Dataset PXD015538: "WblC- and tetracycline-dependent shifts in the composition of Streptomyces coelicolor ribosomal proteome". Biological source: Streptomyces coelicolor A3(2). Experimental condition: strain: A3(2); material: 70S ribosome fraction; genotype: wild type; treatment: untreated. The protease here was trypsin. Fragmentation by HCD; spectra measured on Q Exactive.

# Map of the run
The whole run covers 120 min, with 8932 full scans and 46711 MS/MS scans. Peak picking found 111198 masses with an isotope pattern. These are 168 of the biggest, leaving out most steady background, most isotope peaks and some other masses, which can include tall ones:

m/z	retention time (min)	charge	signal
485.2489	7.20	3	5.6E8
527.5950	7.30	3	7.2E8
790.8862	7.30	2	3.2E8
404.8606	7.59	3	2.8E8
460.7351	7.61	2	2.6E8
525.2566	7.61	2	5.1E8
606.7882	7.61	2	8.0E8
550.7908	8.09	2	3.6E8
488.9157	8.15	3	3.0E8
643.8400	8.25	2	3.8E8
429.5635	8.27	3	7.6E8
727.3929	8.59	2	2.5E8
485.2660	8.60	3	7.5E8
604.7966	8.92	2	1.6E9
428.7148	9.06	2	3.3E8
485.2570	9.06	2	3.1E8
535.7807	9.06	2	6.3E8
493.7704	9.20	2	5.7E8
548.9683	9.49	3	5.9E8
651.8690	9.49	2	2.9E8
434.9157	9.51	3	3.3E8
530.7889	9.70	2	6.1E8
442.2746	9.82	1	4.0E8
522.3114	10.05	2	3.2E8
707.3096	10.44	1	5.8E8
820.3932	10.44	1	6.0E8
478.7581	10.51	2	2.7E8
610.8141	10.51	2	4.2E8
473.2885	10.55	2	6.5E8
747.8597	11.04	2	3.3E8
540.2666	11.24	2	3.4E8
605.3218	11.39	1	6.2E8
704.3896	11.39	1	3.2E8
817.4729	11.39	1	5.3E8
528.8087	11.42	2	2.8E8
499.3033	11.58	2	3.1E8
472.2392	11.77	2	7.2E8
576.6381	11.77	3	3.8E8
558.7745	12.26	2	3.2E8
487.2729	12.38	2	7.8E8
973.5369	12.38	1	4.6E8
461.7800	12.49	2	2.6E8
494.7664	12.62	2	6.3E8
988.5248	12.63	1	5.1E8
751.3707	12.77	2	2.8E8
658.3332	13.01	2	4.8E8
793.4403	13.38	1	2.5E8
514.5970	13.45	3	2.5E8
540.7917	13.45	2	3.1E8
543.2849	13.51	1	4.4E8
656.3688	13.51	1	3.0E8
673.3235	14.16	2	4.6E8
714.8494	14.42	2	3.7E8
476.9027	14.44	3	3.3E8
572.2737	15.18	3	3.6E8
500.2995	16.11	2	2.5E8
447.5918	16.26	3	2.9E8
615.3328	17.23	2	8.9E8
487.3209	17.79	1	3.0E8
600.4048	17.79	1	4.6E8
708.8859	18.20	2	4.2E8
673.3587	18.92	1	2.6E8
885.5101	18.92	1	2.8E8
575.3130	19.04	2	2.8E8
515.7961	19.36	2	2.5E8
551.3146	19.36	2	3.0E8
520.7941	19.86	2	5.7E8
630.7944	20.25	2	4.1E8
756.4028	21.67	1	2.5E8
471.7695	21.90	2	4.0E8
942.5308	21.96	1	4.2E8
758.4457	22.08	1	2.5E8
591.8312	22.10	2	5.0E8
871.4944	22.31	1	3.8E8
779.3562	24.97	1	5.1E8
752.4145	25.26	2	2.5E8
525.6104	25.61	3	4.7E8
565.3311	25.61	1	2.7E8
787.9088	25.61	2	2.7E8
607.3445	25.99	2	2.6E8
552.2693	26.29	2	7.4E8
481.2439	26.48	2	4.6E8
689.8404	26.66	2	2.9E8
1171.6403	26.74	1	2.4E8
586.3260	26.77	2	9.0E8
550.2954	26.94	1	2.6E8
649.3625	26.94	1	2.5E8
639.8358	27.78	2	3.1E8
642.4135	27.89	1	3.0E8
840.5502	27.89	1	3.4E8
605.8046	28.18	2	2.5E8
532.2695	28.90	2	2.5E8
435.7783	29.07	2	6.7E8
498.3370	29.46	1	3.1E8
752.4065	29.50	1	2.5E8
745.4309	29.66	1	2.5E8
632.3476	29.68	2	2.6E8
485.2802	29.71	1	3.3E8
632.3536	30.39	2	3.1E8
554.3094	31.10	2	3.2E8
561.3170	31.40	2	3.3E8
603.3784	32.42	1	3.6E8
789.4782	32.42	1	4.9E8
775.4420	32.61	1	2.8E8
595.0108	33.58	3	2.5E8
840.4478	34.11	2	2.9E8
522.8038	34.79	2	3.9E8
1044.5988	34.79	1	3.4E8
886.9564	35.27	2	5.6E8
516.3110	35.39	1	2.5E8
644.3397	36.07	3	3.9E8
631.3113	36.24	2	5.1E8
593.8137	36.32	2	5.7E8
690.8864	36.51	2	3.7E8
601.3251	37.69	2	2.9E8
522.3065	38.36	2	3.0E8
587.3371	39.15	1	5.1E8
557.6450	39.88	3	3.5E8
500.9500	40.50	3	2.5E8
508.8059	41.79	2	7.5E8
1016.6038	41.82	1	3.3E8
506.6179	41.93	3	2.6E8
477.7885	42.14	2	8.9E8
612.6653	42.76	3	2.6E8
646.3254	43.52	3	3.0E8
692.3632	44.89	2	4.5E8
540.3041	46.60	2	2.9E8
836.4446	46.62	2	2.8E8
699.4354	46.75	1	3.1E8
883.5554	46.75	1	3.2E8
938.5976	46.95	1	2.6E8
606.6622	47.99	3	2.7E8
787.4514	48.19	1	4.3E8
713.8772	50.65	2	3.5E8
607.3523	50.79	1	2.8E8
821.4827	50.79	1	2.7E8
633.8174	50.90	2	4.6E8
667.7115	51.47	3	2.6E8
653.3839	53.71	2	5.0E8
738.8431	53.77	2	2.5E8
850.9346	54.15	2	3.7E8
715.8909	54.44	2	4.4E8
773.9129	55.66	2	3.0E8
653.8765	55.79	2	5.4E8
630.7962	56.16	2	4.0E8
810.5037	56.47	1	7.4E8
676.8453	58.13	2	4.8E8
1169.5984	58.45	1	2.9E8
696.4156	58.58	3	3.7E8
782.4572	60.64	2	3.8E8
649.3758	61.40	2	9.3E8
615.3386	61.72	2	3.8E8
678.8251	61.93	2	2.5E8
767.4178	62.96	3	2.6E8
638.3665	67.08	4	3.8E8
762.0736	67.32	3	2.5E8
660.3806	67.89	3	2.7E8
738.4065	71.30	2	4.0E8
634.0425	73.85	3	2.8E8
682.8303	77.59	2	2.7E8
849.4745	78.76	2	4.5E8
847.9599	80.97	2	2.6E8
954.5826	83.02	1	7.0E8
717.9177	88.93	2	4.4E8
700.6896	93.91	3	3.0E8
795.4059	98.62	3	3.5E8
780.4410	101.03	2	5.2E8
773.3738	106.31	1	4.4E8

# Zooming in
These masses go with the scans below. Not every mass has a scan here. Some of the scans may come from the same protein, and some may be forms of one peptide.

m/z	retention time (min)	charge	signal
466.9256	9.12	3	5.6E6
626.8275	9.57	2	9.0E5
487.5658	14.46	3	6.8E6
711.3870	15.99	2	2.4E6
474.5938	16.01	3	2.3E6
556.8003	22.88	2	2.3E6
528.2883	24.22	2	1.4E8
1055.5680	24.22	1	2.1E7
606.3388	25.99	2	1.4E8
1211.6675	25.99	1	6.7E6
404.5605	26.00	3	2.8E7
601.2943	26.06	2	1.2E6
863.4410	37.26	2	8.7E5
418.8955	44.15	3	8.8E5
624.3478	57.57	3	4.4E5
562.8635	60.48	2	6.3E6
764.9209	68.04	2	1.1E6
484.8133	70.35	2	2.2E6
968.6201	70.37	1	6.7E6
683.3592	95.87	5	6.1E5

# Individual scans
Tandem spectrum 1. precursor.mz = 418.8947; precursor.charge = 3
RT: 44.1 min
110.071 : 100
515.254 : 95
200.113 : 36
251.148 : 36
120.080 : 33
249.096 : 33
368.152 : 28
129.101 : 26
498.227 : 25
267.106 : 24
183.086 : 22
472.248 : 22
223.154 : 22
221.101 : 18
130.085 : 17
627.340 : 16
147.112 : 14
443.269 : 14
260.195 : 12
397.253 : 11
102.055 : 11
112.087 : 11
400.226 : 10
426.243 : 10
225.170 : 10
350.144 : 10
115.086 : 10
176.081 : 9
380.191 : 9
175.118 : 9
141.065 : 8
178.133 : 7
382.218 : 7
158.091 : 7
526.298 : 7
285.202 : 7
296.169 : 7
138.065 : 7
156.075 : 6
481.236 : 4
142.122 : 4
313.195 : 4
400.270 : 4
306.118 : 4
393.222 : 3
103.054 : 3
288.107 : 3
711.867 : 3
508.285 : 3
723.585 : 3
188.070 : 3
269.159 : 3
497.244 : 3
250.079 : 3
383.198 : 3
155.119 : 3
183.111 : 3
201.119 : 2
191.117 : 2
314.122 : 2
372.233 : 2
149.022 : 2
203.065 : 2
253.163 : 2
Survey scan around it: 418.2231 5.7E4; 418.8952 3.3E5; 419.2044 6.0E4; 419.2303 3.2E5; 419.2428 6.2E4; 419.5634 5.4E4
Peptide: (carb)-RISDLTEHLK [fairly high]
Annotated peaks: 110.071 (imm(H)), 515.254 (b(4)+), 200.113 (b(1)+), 251.148 (internal HL), 249.096 (internal EH-H2O), 368.152 (internal TEH), 129.101 (y(1)-H2O+), 498.227 (b(4)-NH3+), 267.106 (internal EH), 223.154 (internal HL-CO), 130.085 (y(1)-NH3+), 627.340 (y(5)+), 147.112 (y(1)+), 260.195 (y(2)+), 397.253 (y(3)+), 102.055 (imm(E)), 112.087 (imm(R-NH3)), 400.226 (b(3)+), 350.144 (internal TEH-H2O), 380.191 (internal EHL), 382.218 (b(3)-H2O+), 526.298 (y(4)+), 285.202 (a(2)+), 296.169 (b(2)-NH3+), 481.236 (internal LTEH), 313.195 (b(2)+), 508.285 (y(4)-H2O+), 497.244 (b(4)-H2O+), 383.198 (b(3)-NH3+), 372.233 (a(3)+), 203.065 (internal SD)

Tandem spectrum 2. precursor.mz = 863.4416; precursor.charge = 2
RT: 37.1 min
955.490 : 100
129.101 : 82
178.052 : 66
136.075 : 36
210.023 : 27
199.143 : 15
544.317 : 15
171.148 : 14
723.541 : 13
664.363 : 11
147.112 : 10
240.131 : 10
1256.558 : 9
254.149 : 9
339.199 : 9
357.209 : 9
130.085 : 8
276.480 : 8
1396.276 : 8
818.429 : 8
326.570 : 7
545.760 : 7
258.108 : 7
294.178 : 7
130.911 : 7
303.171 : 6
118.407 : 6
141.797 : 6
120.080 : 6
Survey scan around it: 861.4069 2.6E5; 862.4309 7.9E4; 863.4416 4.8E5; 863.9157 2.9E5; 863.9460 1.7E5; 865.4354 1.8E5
Peptide: VVGTIADDPAGADQLAGR [low]
Annotated peaks: 955.490 (y(10)+), 199.143 (b(2)+), 544.317 (y(5)+), 171.148 (a(2)+), 339.199 (b(4)-H2O+), 357.209 (b(4)+)

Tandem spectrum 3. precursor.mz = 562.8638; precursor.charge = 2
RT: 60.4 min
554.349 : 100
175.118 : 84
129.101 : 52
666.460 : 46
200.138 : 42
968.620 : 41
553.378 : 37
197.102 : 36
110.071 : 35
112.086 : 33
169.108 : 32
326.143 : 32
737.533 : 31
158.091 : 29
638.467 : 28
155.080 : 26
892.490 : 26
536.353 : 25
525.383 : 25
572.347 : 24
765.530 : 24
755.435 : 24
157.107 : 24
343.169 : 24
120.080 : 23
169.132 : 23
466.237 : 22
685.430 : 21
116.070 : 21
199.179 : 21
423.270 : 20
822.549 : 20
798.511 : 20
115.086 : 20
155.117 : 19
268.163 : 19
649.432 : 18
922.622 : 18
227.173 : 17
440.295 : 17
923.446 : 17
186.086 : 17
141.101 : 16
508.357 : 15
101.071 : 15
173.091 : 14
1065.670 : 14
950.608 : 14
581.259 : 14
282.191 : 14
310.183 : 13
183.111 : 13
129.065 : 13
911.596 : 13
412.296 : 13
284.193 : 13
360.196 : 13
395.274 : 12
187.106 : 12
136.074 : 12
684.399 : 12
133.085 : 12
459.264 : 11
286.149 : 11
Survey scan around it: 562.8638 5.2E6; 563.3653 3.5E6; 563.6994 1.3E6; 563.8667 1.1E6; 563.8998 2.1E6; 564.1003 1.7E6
Peptide: RGLLILVGQR [high]
Annotated peaks: 554.349 (prec-NH3++), 175.118 (y(1)+), 666.460 (b(6)+), 968.620 (y(9)+), 553.378 (b(5)+), 197.102 (b(2)-NH3+), 112.086 (imm(R-NH3)), 737.533 (a(7)+), 158.091 (y(1)-NH3+), 638.467 (a(6)+), 536.353 (b(5)-NH3+), 525.383 (a(5)+), 572.347 (y(5)+), 765.530 (b(7)+), 157.107 (y(1)-H2O+), 343.169 (y(3)-NH3+), 685.430 (y(6)+), 199.179 (internal LL-CO), 423.270 (b(4)-NH3+), 822.549 (b(8)+), 798.511 (y(7)+), 649.432 (b(6)-NH3+), 227.173 (internal LL), 440.295 (b(4)+), 186.086 (internal GQ), 101.071 (imm(Q)), 950.608 (b(9)+), 310.183 (b(3)-NH3+), 911.596 (y(8)+), 284.193 (internal GLL), 360.196 (y(3)+), 459.264 (y(4)+), 286.149 (y(2)-NH3+)

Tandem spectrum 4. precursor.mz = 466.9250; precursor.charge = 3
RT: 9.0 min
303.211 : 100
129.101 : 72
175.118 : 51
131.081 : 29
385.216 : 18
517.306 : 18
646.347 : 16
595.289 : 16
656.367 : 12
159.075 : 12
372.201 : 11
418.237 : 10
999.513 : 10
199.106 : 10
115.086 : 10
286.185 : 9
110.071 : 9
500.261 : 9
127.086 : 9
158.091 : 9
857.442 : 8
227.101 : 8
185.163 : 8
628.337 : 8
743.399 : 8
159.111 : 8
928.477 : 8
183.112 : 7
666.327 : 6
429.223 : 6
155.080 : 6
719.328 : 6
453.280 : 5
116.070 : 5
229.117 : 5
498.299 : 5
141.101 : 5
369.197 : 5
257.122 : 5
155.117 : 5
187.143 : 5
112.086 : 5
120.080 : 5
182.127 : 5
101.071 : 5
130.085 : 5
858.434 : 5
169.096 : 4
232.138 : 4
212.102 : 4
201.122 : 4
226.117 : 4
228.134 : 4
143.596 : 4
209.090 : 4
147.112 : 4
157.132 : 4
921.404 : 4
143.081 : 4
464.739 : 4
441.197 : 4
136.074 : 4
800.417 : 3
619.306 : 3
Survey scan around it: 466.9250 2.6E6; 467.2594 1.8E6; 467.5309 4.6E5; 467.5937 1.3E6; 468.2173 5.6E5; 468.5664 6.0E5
Peptide: unknown

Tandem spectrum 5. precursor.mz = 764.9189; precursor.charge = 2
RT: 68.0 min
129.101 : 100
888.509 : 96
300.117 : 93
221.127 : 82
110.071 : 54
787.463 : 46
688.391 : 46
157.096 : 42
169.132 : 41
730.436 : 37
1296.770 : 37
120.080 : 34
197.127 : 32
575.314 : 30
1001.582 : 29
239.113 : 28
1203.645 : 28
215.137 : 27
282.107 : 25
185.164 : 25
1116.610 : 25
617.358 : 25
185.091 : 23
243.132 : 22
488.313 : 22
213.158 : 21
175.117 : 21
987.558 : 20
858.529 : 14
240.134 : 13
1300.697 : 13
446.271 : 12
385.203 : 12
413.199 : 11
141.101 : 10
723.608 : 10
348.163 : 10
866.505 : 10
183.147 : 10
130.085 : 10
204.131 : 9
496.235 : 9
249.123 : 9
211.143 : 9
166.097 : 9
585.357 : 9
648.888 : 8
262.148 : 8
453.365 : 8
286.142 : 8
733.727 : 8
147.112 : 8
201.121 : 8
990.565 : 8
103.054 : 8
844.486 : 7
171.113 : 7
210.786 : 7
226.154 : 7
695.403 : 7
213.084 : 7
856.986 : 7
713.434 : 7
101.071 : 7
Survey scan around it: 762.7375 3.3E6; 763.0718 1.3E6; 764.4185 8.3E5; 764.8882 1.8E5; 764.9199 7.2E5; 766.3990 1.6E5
Peptide: VGAPSDITVIELASR isolated at M+1 [high]
Annotated peaks: 129.101 (a(2)+), 888.509 (y(8)+), 300.117 (internal PSD), 787.463 (y(7)+), 688.391 (y(6)+), 157.096 (b(2)+), 575.314 (y(5)+), 1001.582 (y(9)+), 1203.645 (y(11)+), 282.107 (internal PSD-H2O), 1116.610 (y(10)+), 175.117 (y(1)+), 1300.697 (y(12)+), 446.271 (y(4)+), 413.199 (internal PSDI), 262.148 (y(2)+)

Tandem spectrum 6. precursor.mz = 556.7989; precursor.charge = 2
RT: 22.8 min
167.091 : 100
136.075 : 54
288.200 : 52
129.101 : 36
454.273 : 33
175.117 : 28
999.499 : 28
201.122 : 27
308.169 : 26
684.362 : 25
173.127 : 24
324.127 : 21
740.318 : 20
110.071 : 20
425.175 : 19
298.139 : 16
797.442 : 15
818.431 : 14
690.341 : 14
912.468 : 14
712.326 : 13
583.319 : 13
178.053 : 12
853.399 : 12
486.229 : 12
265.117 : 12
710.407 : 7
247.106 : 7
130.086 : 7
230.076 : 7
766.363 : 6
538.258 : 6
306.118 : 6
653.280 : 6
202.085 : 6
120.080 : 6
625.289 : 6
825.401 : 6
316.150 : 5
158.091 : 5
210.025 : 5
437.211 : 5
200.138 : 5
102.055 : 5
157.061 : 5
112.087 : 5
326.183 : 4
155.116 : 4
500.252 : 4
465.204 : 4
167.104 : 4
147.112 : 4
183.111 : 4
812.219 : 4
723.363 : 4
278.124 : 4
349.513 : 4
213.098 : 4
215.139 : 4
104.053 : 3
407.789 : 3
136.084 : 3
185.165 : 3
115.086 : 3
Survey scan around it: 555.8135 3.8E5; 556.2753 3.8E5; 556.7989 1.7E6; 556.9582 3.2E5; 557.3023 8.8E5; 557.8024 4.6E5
Peptide: ISDLTEH(cam)LK [medium]
Annotated peaks: 129.101 (y(1)-H2O+), 454.273 (y(3)+), 999.499 (y(8)+), 201.122 (b(2)+), 684.362 (y(5)+), 173.127 (a(2)+), 110.071 (imm(H)), 425.175 (internal TEH(cam)), 298.139 (b(3)-H2O+), 797.442 (y(6)+), 912.468 (y(7)+), 583.319 (y(4)+), 853.399 (b(7)+), 130.086 (y(1)-NH3+), 538.258 (internal LTEH(cam)), 825.401 (a(7)+), 316.150 (b(3)+), 437.211 (internal EH(cam)L), 102.055 (imm(E)), 500.252 (y(8)++), 147.112 (y(1)+), 183.111 (b(2)-H2O+)

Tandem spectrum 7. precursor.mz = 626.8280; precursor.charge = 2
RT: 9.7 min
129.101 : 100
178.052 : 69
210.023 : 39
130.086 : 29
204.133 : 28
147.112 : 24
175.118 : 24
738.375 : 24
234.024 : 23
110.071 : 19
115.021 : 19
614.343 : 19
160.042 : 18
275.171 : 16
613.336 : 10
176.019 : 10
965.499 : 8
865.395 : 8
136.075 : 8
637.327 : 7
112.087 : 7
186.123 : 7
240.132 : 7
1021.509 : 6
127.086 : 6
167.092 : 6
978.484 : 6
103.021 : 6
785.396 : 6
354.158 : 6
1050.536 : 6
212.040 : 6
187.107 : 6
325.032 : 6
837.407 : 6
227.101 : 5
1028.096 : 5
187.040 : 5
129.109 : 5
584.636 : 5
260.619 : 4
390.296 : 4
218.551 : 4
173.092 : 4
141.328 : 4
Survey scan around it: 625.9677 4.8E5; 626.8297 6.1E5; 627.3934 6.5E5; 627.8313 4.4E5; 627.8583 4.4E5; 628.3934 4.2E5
Peptide: no reliable match

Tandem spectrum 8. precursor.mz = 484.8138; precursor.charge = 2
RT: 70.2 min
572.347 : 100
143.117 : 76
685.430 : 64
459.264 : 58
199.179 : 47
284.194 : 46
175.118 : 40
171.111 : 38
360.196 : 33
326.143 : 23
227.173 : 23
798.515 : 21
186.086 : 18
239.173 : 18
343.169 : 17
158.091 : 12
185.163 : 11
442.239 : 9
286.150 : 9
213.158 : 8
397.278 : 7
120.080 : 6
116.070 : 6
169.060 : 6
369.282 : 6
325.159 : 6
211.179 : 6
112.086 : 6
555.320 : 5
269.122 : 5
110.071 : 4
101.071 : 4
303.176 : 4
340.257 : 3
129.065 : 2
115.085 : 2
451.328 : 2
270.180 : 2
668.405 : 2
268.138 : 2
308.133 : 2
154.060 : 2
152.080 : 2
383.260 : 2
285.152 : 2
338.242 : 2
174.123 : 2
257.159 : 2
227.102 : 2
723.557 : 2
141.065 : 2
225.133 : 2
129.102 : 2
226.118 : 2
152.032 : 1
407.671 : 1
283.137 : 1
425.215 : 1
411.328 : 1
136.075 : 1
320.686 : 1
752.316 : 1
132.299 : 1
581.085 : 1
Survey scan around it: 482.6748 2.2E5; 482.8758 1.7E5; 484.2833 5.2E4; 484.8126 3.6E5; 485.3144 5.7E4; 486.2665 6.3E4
Relative to scan 3, the neutral mass is about 156.10 Da lighter. Recurring here: that scan's y(1)+, y(3)+, y(4)+, y(5)+, y(6)+ and y(7)+. Shifted by that mass: that scan's b(4)+ to 284.194 (b(3)+ here), b(5)+ to 397.278 (b(4)+ here).
Peptide: GLLILVGQR [high]
Annotated peaks: 572.347 (y(5)+), 143.117 (a(2)+), 685.430 (y(6)+), 459.264 (y(4)+), 199.179 (internal LL-CO), 284.194 (b(3)+), 175.118 (y(1)+), 171.111 (b(2)+), 360.196 (y(3)+), 227.173 (internal LL), 798.515 (y(7)+), 186.086 (internal GQ), 343.169 (y(3)-NH3+), 158.091 (y(1)-NH3+), 185.163 (internal LV-CO), 442.239 (y(4)-NH3+), 286.150 (y(2)-NH3+), 213.158 (internal LV), 397.278 (b(4)+), 369.282 (a(4)+), 112.086 (imm(R-NH3)), 555.320 (y(5)-NH3+), 101.071 (imm(Q)), 303.176 (y(2)+), 340.257 (internal LLI), 270.180 (internal LVG), 668.405 (y(6)-NH3+), 383.260 (internal ILVG), 285.152 (internal VGQ)

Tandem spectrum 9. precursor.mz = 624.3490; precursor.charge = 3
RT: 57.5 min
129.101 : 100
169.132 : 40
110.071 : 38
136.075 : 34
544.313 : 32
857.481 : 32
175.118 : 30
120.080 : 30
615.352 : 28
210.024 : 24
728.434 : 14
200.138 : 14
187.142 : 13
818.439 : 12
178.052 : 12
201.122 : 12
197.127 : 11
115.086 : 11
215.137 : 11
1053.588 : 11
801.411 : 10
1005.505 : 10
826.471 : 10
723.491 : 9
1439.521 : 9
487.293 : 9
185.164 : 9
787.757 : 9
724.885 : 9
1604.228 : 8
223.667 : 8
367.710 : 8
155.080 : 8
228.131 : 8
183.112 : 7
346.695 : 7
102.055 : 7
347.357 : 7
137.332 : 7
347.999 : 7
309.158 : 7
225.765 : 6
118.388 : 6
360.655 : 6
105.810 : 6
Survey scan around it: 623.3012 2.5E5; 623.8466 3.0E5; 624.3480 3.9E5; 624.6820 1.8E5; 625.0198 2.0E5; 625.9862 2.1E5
Peptide: VFKSEVQPVEIAGALQR [fairly high]
Annotated peaks: 544.313 (y(5)+), 857.481 (y(8)+), 175.118 (y(1)+), 120.080 (imm(F)), 615.352 (y(6)+), 728.434 (y(7)+), 818.439 (b(7)+), 1053.588 (y(10)+), 801.411 (b(7)-NH3+), 487.293 (y(4)+), 102.055 (imm(E))

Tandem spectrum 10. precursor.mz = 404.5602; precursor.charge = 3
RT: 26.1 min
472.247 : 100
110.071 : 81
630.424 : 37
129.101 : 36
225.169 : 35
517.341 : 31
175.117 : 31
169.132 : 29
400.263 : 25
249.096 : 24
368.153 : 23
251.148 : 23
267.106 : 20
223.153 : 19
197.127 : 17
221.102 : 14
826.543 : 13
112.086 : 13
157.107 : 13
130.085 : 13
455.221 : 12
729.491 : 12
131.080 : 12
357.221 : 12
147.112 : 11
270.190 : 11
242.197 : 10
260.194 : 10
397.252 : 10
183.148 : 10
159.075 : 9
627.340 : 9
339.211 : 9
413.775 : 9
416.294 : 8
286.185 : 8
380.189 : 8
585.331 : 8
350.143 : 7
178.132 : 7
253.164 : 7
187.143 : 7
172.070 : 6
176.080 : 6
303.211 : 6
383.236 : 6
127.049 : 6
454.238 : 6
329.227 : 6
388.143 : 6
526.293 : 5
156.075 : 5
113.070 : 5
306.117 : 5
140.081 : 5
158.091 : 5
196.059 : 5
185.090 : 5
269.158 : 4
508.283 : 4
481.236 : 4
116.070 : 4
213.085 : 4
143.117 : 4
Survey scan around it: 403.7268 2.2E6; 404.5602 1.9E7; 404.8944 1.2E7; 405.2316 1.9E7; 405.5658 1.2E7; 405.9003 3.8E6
Relative to scan 1, this peptide measures about 43.00 Da lighter. The peaks in common include that scan's y(1)+, y(2)+, y(3)+, y(4)+ and y(5)+. Moved by the same mass: that scan's b(2)+ to 270.190, b(3)+ to 357.221, b(4)+ to 472.247.
Peptide: RISDLTEHLK [high]
Annotated peaks: 472.247 (b(4)+), 110.071 (imm(H)), 129.101 (y(1)-H2O+), 368.153 (internal TEH), 112.086 (imm(R-NH3)), 130.085 (y(1)-NH3+), 455.221 (b(4)-NH3+), 357.221 (b(3)+), 147.112 (y(1)+), 270.190 (b(2)+), 242.197 (a(2)+), 260.194 (y(2)+), 397.252 (y(3)+), 627.340 (y(5)+), 339.211 (b(3)-H2O+), 380.189 (internal EHL), 585.331 (b(5)+), 350.143 (internal TEH-H2O), 253.164 (b(2)-NH3+), 454.238 (b(4)-H2O+), 329.227 (a(3)+), 526.293 (y(4)+), 508.283 (y(4)-H2O+), 481.236 (internal LTEH)
Looks chimeric with: TGNDPVITLKR [z=3] - 159.075 (b(2)+), 175.117 (y(1)+), 303.211 (y(2)+), 388.143 (b(4)+), 416.294 (y(3)+), 517.341 (y(4)+), 630.424 (y(5)+), 729.491 (y(6)+), 826.543 (y(7)+)

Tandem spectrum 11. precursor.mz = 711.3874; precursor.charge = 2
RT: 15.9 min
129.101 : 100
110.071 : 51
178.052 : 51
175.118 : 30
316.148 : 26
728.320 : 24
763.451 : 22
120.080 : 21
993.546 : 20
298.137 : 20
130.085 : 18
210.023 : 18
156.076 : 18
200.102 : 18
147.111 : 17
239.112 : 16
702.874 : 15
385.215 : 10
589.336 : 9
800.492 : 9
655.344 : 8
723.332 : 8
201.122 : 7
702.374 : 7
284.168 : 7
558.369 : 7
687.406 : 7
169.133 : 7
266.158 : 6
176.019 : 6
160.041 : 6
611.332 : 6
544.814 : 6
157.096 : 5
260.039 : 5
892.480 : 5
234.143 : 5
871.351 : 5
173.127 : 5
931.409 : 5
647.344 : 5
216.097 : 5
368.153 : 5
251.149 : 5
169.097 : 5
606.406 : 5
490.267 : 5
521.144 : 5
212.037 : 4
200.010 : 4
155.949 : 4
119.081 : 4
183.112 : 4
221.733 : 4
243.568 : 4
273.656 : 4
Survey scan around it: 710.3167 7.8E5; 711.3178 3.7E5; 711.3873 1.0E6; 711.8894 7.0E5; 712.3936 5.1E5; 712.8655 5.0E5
Peptide: ISDLTEHLKTHK [high]
Annotated peaks: 129.101 (y(1)-H2O+), 110.071 (imm(H)), 316.148 (b(3)+), 763.451 (y(6)+), 993.546 (y(8)+), 298.137 (b(3)-H2O+), 130.085 (y(1)-NH3+), 147.111 (y(1)+), 702.874 (prec-NH3++), 385.215 (y(3)+), 201.122 (b(2)+), 702.374 (prec-H2O++), 284.168 (y(2)+), 266.158 (y(2)-H2O+), 611.332 (y(10)++), 544.814 (y(9)-H2O++), 892.480 (y(7)+), 173.127 (a(2)+), 368.153 (internal TEH), 183.112 (b(2)-H2O+)

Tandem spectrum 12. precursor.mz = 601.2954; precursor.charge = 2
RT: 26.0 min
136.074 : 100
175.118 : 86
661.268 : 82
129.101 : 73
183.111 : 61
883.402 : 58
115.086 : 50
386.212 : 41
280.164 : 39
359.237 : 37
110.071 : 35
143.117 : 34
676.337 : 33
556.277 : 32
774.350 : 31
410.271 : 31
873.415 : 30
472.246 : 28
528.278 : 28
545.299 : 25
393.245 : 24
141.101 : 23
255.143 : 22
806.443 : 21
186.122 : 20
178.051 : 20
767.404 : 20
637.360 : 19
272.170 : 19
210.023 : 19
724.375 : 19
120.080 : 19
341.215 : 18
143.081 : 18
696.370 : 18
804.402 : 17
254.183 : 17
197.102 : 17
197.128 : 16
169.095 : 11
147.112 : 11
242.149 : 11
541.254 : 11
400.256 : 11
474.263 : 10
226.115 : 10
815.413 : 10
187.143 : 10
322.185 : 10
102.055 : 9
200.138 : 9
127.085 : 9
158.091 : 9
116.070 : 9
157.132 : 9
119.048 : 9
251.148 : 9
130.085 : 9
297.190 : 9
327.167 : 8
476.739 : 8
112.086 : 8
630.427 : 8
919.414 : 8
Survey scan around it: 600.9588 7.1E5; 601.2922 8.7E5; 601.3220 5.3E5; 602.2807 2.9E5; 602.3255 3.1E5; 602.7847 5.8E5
Peptide: unidentified

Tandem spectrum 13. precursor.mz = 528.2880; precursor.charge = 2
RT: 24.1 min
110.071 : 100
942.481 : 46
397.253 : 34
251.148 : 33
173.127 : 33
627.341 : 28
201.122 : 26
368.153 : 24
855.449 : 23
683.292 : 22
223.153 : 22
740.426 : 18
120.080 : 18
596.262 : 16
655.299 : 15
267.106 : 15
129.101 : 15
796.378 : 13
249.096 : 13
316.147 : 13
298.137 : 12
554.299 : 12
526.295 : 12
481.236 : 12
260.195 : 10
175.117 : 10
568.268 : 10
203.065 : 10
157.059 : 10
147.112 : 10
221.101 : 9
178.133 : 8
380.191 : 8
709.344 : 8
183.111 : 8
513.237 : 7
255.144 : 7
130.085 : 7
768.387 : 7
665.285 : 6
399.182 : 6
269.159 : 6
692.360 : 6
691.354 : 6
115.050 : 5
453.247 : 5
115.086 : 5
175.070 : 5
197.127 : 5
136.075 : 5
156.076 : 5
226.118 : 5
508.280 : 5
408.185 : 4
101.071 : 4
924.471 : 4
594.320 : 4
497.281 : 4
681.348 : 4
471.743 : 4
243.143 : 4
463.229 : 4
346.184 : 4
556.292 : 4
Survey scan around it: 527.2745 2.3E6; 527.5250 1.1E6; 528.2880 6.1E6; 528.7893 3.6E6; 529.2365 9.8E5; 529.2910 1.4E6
Relative to scan 10, the neutral mass is about 156.10 Da lighter. Shared peaks include that scan's y(1)+, y(2)+, y(3)+, y(4)+ and y(5)+. Shifted by that mass: scan 10's b(3)+ to 201.122 (b(2)+ here), b(4)+ to 316.147 (b(3)+ here).
Peptide: ISDLTEHLK [high]
Annotated peaks: 110.071 (imm(H)), 942.481 (y(8)+), 397.253 (y(3)+), 251.148 (internal HL), 173.127 (a(2)+), 627.341 (y(5)+), 201.122 (b(2)+), 368.153 (internal TEH), 855.449 (y(7)+), 223.153 (internal HL-CO), 740.426 (y(6)+), 267.106 (internal EH), 129.101 (y(1)-H2O+), 796.378 (b(7)+), 249.096 (internal EH-H2O), 316.147 (b(3)+), 298.137 (b(3)-H2O+), 526.295 (y(4)+), 481.236 (internal LTEH), 260.195 (y(2)+), 203.065 (internal SD), 147.112 (y(1)+), 380.191 (internal EHL), 183.111 (b(2)-H2O+), 130.085 (y(1)-NH3+), 768.387 (a(7)+), 175.070 (internal SD-CO), 508.280 (y(4)-H2O+), 924.471 (y(8)-H2O+), 471.743 (y(8)++), 463.229 (y(8)-NH3++)

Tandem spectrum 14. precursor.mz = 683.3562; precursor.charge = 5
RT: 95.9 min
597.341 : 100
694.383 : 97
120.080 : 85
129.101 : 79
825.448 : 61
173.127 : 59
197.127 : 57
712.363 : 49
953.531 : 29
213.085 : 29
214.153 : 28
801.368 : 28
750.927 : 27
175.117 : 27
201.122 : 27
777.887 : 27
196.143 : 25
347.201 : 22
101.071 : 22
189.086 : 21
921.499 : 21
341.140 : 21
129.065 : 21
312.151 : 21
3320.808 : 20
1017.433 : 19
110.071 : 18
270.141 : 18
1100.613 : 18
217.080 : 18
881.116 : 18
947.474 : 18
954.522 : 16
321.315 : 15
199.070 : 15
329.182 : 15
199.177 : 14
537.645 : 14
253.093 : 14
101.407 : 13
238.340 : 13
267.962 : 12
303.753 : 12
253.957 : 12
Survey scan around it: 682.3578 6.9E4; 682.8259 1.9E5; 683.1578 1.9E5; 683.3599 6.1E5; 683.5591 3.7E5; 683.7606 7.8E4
Peptide: unknown

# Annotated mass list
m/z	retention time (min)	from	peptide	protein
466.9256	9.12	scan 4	unlabelled	-
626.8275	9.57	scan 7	unlabelled	-
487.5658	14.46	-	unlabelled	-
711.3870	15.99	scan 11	ISDLTEHLKTHK	rpsO
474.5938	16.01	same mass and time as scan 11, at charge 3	ISDLTEHLKTHK	rpsO
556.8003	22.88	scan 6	ISDLTEH(cam)LK (uncertain)	rpsO, if the peptide is right
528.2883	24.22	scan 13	ISDLTEHLK	rpsO
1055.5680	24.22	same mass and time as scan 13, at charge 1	ISDLTEHLK	rpsO
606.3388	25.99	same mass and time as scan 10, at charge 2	RISDLTEHLK	rpsO
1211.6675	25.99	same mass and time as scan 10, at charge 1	RISDLTEHLK	rpsO
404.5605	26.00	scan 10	RISDLTEHLK	rpsO
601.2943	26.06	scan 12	unlabelled	-
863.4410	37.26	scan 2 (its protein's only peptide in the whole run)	VVGTIADDPAGADQLAGR (uncertain)	Uncharacterized protein (Q9L0R9), if the peptide is right (rests on one peptide)
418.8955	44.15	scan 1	(carb)-RISDLTEHLK	rpsO
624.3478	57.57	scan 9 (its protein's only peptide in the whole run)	VFKSEVQPVEIAGALQR	FHA domain-containing protein (Q9XA21) (rests on one peptide)
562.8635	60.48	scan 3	RGLLILVGQR	rpsO
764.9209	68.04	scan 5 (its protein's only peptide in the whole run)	VGAPSDITVIELASR isolated at M+1	Integral membrane protein (Q9KZ97) (rests on one peptide)
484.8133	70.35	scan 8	GLLILVGQR	rpsO
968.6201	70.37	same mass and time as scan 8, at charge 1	GLLILVGQR	rpsO
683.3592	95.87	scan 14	unlabelled	-

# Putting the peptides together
- Scans 1, 3, 8, 10, 11 and 13: 5 peptides of Small ribosomal subunit protein uS15 (rpsO, O86655). These scans cover residues 35-47 and 54-63 of its 95 residues. Scan 6 may belong here too.